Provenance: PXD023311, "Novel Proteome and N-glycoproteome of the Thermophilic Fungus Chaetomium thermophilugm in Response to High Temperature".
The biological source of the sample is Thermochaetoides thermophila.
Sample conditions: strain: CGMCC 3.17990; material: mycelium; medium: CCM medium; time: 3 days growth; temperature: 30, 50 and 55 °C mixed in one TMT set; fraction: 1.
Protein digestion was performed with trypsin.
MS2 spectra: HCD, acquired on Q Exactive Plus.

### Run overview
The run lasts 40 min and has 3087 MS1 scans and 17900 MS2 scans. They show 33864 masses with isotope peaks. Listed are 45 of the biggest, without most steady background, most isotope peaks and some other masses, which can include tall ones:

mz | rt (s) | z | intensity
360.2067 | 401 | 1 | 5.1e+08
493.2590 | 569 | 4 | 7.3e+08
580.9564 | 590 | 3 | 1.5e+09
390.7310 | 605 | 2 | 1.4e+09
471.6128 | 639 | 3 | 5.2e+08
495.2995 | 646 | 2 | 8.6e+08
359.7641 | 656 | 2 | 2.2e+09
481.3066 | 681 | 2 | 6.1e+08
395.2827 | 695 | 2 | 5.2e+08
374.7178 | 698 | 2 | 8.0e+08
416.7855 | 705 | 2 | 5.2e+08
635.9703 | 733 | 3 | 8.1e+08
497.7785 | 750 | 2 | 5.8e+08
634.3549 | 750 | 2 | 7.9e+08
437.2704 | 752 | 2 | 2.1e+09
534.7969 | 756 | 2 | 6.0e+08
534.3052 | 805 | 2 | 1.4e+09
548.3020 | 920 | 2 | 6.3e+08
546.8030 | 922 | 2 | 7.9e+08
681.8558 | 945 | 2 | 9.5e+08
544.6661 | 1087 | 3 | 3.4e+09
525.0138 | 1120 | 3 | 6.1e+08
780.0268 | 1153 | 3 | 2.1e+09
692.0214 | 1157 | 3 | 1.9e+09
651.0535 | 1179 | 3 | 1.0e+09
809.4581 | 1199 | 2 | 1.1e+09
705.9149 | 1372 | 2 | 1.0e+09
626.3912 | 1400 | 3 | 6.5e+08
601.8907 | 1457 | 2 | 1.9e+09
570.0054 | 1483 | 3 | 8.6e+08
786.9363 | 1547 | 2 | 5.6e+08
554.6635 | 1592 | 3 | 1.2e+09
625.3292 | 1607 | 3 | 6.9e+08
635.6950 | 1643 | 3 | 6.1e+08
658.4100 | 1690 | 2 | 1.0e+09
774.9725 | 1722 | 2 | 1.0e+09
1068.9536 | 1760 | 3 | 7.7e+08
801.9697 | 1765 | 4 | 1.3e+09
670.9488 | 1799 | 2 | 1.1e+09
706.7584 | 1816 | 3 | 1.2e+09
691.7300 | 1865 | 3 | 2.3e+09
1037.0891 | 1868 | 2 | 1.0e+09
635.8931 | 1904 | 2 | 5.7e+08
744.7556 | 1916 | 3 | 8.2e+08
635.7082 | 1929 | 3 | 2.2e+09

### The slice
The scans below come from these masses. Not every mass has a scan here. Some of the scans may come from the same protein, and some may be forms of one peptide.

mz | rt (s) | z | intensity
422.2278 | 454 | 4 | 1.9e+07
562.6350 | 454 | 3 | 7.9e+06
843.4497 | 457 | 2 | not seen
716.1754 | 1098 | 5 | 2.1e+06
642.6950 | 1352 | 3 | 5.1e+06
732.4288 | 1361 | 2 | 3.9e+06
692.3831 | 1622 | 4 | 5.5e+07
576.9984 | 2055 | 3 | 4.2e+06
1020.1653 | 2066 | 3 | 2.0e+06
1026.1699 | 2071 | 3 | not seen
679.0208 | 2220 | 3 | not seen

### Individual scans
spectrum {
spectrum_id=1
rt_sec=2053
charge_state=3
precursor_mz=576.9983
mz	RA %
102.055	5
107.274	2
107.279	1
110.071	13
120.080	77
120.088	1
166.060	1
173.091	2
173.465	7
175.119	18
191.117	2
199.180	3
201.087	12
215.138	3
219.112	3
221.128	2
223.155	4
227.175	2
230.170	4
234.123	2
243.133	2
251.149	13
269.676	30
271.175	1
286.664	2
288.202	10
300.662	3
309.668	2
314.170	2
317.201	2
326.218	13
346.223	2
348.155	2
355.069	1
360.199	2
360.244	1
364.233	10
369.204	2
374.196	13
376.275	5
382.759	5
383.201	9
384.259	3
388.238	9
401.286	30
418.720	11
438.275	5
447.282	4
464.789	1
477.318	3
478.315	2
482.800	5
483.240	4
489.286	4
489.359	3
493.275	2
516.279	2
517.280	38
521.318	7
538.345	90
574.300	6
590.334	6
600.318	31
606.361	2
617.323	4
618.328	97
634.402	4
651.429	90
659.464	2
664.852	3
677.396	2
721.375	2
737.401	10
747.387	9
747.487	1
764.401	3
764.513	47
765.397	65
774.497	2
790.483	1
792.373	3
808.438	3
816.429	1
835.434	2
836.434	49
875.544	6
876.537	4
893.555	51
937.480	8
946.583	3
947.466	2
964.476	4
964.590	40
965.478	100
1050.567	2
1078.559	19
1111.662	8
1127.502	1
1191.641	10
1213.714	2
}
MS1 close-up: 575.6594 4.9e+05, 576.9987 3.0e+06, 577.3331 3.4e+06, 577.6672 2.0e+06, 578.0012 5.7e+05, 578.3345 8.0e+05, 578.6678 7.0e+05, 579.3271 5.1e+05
Likeliest peptide: (tmt)-SAETFAEILHLLR (near certain)
Peak annotations:
immonium E 102.06
immonium H 110.07
immonium F 120.08
internal-AE-CO 173.09
y1 175.12
internal-FA-CO 191.12
internal-IL-CO 199.18
internal-AE 201.09
internal-EI-CO 215.14
internal-FA 219.11
internal-LH-CO 223.16
internal-IL 227.18
intact tag 230.17
internal-EI 243.13
internal-LH 251.15
y4++ 269.68
y2-NH3 271.18
y2 288.20
internal-AEI 314.17
b1 317.20
y5++ 326.22
internal-FAE 348.16
a2 360.24
internal-ILH 364.23
y6++ 382.76
y3-NH3 384.26
b2 388.24
y3 401.29
y7-H2O++ 438.28
y7++ 447.28
internal-ILHL 477.32
y8++ 482.80
a3 489.29
internal-EILH 493.28
b3 517.28
y4-NH3 521.32
y4 538.35
a4 590.33
b4-H2O 600.32
b4 618.33
y5-NH3 634.40
y5 651.43
b10++ 664.85
a5 737.40
b5-H2O 747.39
y6-NH3 747.49
y6 764.51
b5 765.40
a6 808.44
b6 836.43
y7-H2O 875.54
y7 893.56
a7 937.48
y8-H2O 946.58
b7-H2O 947.47
y8 964.59
b7 965.48
a8 1050.57
b8 1078.56
y9 1111.66
b9 1191.64

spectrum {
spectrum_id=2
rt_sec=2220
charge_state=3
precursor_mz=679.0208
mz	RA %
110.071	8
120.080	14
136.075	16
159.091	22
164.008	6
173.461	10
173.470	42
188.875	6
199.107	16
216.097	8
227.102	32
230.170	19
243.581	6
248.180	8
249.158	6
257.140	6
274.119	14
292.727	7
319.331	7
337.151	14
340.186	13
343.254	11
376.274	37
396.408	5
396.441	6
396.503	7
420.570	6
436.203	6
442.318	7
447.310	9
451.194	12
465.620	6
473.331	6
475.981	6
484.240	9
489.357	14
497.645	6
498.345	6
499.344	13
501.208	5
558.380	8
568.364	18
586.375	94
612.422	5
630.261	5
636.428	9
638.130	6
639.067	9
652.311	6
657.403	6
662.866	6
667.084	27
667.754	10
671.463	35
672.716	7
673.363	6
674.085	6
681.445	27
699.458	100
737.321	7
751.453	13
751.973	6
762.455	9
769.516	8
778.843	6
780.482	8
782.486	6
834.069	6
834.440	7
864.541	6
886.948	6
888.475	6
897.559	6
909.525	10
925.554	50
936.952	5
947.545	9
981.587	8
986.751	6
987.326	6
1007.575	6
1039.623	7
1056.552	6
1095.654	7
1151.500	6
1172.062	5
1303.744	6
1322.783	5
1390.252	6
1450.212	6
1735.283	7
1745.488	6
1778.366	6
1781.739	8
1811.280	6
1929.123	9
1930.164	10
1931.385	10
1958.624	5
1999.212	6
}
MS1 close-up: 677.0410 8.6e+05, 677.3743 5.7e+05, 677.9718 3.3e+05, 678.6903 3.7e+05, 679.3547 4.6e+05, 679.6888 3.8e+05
Likeliest peptide: not identified

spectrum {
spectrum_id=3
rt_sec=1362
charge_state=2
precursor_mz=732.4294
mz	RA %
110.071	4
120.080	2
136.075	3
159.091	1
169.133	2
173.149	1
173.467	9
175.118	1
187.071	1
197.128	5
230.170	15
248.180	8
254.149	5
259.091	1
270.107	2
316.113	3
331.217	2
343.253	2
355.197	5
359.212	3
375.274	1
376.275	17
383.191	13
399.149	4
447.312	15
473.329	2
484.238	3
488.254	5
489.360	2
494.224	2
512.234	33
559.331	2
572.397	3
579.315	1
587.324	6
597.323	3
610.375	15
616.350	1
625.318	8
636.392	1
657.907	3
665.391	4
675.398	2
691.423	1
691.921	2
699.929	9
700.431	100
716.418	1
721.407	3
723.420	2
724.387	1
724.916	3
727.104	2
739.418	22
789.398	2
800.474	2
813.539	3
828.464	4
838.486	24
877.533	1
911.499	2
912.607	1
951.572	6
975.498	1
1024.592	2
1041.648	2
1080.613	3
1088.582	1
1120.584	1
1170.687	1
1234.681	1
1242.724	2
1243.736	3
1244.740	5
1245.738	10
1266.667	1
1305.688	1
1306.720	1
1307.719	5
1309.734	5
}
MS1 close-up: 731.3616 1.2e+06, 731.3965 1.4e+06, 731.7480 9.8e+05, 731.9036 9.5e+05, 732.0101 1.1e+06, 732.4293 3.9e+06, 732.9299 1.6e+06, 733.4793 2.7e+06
Likeliest peptide: (tmt)-EEVLQM(ox)LK(tmt) (very likely)
Peak annotations:
intact tag 230.17
a1 331.22
b1 359.21
y1 376.28
b2 488.25
y2 489.36
a3 559.33
y3-CH4SO 572.40
b3 587.32
y3 636.39
parent-CH4SO++ 700.43
parent-H2O++ 723.42
a5 800.47
y5-CH4SO 813.54
b5 828.46
y5 877.53
b6-CH4SO 911.50
y6-CH4SO 912.61
b6 975.50
b7-CH4SO 1024.59
y7-CH4SO 1041.65
b7 1088.58

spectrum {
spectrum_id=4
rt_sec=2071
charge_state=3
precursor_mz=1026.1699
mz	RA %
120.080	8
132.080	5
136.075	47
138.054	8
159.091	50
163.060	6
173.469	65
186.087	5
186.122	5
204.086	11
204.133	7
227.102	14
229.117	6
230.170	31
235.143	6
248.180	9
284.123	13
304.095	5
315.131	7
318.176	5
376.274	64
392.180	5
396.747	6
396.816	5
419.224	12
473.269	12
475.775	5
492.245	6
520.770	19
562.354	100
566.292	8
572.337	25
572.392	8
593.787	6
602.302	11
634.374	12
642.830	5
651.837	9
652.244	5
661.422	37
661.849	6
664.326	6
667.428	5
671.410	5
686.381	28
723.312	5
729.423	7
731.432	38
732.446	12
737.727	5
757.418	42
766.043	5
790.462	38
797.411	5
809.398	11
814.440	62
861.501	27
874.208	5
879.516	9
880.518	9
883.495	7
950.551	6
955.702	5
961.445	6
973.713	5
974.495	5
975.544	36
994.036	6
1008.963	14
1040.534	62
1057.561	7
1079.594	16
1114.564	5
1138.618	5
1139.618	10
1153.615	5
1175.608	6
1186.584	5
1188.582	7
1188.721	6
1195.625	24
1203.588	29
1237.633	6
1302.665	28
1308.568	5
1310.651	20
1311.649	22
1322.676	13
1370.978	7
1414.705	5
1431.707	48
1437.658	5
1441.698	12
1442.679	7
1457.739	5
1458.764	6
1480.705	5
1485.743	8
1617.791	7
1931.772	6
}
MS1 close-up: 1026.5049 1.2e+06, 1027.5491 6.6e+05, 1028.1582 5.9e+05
Likeliest peptide: (tmt)-GWVNAGPEYVEWM(ox)DGYNAEVWK(tmt) selected as M+2 (very likely)
Peak annotations:
immonium Y 136.08
immonium W 159.09
internal-NA 186.09
internal-PE 227.10
internal-VE 229.12
intact tag 230.17
internal-GPE 284.12
internal-NAE 315.13
y1 376.27
internal-EYV 392.18
b2 473.27
y2 562.35
b3 572.34
y3 661.42
b4 686.38
a5 729.42
b5 757.42
y4 790.46
b6-NH3 797.41
b6 814.44
y5 861.50
y6 975.54
y14-H2O++ 1008.96
b8 1040.53
a9 1175.61
y8 1195.63
b9 1203.59
b10 1302.67
y9 1310.65
y9 M+1 1311.65
b11 1431.71
b12 1617.79

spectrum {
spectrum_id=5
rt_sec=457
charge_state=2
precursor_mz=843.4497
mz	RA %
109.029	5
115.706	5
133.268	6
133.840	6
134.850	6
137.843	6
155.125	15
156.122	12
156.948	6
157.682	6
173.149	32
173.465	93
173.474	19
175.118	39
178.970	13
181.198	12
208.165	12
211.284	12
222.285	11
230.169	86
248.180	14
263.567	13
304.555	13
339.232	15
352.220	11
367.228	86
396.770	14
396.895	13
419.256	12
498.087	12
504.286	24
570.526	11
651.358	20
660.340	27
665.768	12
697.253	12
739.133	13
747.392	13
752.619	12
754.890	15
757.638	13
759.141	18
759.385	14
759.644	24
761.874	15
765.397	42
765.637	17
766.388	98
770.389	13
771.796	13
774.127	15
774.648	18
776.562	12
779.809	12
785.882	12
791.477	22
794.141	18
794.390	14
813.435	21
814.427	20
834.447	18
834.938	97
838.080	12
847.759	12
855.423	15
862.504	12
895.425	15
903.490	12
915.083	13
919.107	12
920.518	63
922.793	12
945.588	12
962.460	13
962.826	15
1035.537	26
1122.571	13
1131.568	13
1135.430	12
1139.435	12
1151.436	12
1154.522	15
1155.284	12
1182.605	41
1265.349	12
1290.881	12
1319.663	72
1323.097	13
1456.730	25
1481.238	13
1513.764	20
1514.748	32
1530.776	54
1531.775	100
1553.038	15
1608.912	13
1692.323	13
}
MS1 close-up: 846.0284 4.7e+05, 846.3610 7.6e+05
Likeliest peptide: (tmt)-HHFDEC(cam)VK(tmt)R (near certain)
Peak annotations:
y1 175.12
intact tag 230.17
a1 339.23
b1 367.23
b2 504.29
b3 651.36
y8++ 660.34
b8-H2O++ 747.39
b4 766.39
y4 791.48
parent-H2O++ 834.45
parent-NH3++ 834.94
b5 895.43
y5-NH3 903.49
y5 920.52
y6 1035.54
b7 1154.52
y7 1182.61
y8 1319.66

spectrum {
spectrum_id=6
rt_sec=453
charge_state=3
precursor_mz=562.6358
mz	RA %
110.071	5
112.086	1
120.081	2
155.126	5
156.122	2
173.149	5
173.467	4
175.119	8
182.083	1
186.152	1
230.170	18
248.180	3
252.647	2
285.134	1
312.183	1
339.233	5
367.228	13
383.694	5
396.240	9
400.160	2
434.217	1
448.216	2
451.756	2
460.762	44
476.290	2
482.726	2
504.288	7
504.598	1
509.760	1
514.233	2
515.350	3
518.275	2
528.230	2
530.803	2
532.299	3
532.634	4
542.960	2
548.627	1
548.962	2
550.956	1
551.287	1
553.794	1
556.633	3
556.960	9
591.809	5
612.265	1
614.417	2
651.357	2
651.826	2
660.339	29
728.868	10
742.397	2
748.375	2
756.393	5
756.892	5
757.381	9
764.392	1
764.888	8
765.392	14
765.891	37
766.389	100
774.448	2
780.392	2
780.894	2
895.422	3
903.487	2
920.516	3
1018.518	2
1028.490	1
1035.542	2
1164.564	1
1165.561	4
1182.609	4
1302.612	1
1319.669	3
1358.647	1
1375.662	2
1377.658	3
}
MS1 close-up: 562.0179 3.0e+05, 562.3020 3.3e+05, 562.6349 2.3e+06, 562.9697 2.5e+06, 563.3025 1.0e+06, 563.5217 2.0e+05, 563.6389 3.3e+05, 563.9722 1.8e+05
Same neutral mass as scan 5, at another charge and at about the same time. Shared peaks include that scan's b3, b5, y1, y5, y6, y7, y8 and y8++.
Likeliest peptide: (tmt)-HHFDEC(cam)VK(tmt)R (near certain)
Peak annotations:
immonium H 110.07
immonium R-NH3 112.09
immonium F 120.08
y1 175.12
intact tag 230.17
b2++ 252.65
internal-HF 285.13
a1 339.23
b1 367.23
b4++ 383.69
y4++ 396.24
internal-HFD 400.16
b5++ 448.22
y5-H2O++ 451.76
y5++ 460.76
a2 476.29
b2 504.29
y6-NH3++ 509.76
y2-NH3 515.35
y6++ 518.28
b6++ 528.23
parent-H2O+++ 556.63
parent-NH3+++ 556.96
y7++ 591.81
y3-NH3 614.42
b3 651.36
y8-NH3++ 651.83
y8++ 660.34
b4-H2O 748.38
b8++ 756.39
b8++ M+1 756.89
y4-NH3 774.45
b5 895.42
y5-NH3 903.49
y5 920.52
y6-NH3 1018.52
y6 1035.54
y7 1182.61
y8 1319.67

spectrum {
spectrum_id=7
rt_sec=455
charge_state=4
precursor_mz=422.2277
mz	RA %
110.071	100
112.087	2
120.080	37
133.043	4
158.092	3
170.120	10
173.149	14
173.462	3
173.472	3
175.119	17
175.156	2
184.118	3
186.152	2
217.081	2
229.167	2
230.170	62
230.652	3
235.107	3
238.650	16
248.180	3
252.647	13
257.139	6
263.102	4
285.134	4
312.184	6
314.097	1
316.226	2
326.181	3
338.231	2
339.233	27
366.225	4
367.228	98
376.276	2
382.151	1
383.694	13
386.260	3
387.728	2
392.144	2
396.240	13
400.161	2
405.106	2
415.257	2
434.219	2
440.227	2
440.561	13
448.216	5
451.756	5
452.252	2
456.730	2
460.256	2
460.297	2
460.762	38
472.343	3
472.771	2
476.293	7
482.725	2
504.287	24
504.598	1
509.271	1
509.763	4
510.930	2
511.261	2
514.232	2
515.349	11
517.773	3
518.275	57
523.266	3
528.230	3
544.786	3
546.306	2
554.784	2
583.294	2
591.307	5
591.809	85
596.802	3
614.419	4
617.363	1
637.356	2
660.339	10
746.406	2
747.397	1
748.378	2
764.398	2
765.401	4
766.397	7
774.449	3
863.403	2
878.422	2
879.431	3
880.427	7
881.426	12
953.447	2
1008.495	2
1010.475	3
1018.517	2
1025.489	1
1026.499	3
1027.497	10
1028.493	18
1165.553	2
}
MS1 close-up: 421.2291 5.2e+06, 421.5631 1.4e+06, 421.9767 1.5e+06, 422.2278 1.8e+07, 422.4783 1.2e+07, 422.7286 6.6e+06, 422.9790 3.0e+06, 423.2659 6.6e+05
The same neutral mass as scan 5, in a different charge state and at about the same time. Shared peaks include that scan's b1, b2, y1 and y8++.
Likeliest peptide: (tmt)-HHFDEC(cam)VK(tmt)R (near certain)
Peak annotations:
immonium H 110.07
immonium R-NH3 112.09
immonium F 120.08
immonium C(cam) 133.04
y1-NH3 158.09
y1 175.12
b1++ 184.12
intact tag 230.17
internal-FD-CO 235.11
b2++ 252.65
internal-HF-CO 257.14
internal-FD 263.10
internal-HF 285.13
y3++ 316.23
b3++ 326.18
a1 339.23
b1 367.23
b4++ 383.69
y4-NH3++ 387.73
internal-FDE 392.14
y4++ 396.24
internal-HFD 400.16
internal-DEC(cam) 405.11
y8+++ 440.56
b5++ 448.22
y5-H2O++ 451.76
y5-NH3++ 452.25
y5++ 460.76
a2 476.29
b2 504.29
b8+++ 504.60
y6-H2O++ 509.27
y6-NH3++ 509.76
y2-NH3 515.35
y6++ 518.28
b6++ 528.23
y7-NH3++ 583.29
y7++ 591.81
y3-NH3 614.42
internal-C(cam)VK(tmt) 617.36
y8++ 660.34
internal-EC(cam)VK(tmt) 746.41
b4-H2O 748.38
y4-NH3 774.45
y6-NH3 1018.52

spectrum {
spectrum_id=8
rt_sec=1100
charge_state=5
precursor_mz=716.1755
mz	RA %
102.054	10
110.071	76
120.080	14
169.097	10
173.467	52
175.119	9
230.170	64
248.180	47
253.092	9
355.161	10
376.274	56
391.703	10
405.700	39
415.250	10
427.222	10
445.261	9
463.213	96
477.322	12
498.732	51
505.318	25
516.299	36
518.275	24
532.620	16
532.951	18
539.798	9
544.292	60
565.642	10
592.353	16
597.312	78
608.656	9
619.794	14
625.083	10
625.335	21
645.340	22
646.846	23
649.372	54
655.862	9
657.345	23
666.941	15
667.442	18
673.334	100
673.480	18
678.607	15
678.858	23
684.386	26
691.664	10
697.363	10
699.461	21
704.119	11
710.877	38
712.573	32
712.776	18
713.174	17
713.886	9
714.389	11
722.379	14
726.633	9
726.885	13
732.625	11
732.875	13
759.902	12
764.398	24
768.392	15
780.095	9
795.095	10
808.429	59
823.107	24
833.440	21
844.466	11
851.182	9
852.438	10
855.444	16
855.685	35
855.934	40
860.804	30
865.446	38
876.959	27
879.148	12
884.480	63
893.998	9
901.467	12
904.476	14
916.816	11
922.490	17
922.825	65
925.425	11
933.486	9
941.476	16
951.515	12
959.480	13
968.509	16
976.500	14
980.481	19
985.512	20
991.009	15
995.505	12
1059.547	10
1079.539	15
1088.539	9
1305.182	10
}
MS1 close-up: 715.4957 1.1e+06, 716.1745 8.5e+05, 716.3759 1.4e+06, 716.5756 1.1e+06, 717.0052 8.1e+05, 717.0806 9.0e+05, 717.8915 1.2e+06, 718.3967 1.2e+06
Likeliest peptide: (tmt)-ANEEHDALEK(tmt)VESNK(tmt)DVDTDGSEK(tmt) selected as M+1 (near certain)
Peak annotations:
immonium E 102.05
immonium H 110.07
intact tag 230.17
internal-HD 253.09
y1 376.27
b5++ 405.70
b2 415.25
b6++ 463.21
b7++ 498.73
y2 505.32
a3 516.30
b10+++ 532.62
b10+++ M+1 532.95
b3 544.29
b11+++ 565.64
y3 592.35
b12+++ 608.66
b9++ 619.79
a4 645.34
y4 649.37
b4 673.33
internal-LEK(tmt)V 699.46
parent-NH3^5 712.57
parent-NH3^5 M+1 712.78
y5 764.40
y15+++ 780.10
y16+++ 823.11
y11++ 833.44
y17+++ 860.80
y6 865.45
y12++ 876.96
y18+++ 884.48
b18+++ 904.48
y19+++ 922.83
b6 925.43
y13++ 941.48
y20+++ 968.51
b20+++ 976.50
y7 980.48
y14++ 991.01
b21+++ 995.51
y8 1079.54

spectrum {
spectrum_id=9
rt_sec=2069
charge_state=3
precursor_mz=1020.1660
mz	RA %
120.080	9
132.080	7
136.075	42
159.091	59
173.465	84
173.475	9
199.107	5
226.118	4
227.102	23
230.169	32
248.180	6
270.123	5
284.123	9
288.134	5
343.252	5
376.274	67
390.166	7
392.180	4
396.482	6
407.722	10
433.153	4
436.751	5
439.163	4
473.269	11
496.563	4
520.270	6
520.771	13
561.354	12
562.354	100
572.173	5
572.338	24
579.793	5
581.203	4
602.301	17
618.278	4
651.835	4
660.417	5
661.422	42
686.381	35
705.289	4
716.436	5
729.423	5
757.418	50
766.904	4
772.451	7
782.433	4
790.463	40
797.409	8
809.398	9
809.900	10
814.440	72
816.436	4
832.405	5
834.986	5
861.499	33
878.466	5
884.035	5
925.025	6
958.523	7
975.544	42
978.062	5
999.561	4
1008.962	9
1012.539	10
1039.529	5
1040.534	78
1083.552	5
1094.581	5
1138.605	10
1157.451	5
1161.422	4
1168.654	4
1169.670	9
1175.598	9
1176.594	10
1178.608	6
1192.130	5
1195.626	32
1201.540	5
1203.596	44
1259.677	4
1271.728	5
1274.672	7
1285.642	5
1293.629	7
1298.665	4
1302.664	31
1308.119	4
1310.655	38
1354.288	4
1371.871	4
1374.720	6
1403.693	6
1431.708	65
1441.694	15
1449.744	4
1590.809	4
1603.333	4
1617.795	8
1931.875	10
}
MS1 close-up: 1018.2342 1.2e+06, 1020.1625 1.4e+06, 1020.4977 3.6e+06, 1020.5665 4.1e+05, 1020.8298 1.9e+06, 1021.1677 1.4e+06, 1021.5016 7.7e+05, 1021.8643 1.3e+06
Likeliest peptide: (tmt)-GWVNAGPEYVEWMDGYNAEVWK(tmt) (near certain)
Peak annotations:
immonium Y 136.08
immonium W 159.09
internal-PE-CO 199.11
internal-AGP 226.12
internal-PE 227.10
intact tag 230.17
internal-GPE 284.12
y1 376.27
internal-PEY 390.17
internal-EYV 392.18
internal-WMD 433.15
b2 473.27
y2 562.35
b3 572.34
internal-PEYVE 618.28
y3 661.42
b4 686.38
a5 729.42
b5 757.42
y4-H2O 772.45
y4 790.46
b6-NH3 797.41
b6 814.44
y5 861.50
y6-NH3 958.52
y6 975.54
a8 1012.54
b8 1040.53
y7 1138.61
a9 1175.60
a9 M+1 1176.59
y8-NH3 1178.61
y8 1195.63
b9 1203.60
a10 1274.67
b10-NH3 1285.64
b10 1302.66
y9 1310.66
b11 1431.71
y10 1441.69
b12 1617.80

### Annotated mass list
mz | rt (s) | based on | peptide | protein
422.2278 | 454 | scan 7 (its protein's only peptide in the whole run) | (tmt)-HHFDEC(cam)VK(tmt)R | Cytochrome b-c1 complex subunit 6, mitochondrial (G0SA26) (rests on one peptide)
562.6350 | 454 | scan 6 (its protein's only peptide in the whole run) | (tmt)-HHFDEC(cam)VK(tmt)R | Cytochrome b-c1 complex subunit 6, mitochondrial (G0SA26) (rests on one peptide)
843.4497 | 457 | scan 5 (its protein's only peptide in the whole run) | (tmt)-HHFDEC(cam)VK(tmt)R | Cytochrome b-c1 complex subunit 6, mitochondrial (G0SA26) (rests on one peptide)
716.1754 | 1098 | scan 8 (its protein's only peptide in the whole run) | (tmt)-ANEEHDALEK(tmt)VESNK(tmt)DVDTDGSEK(tmt) selected as M+1 | Kinase (G0S6Z8) (rests on one peptide)
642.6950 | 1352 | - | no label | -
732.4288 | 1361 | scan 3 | (tmt)-EEVLQM(ox)LK(tmt) | Rhodanese-like domain-containing protein (G0SEK7)
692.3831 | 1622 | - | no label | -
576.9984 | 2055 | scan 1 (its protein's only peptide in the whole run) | (tmt)-SAETFAEILHLLR | Potassium channel tetramerisation-type BTB domain-containing protein (G0S1Y2) (rests on one peptide)
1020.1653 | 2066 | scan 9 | (tmt)-GWVNAGPEYVEWMDGYNAEVWK(tmt) | Rhodanese-like domain-containing protein (G0SEK7)
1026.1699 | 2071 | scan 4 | (tmt)-GWVNAGPEYVEWM(ox)DGYNAEVWK(tmt) selected as M+2 | Rhodanese-like domain-containing protein (G0SEK7)
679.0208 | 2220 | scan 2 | no label | -

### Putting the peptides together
- Scans 3, 4 and 9: 2 peptides of Rhodanese-like domain-containing protein (CTHT_0064090, G0SEK7, Chaetomium thermophilum). These scans cover residues 38-45 and 140-161 of its 167 residues.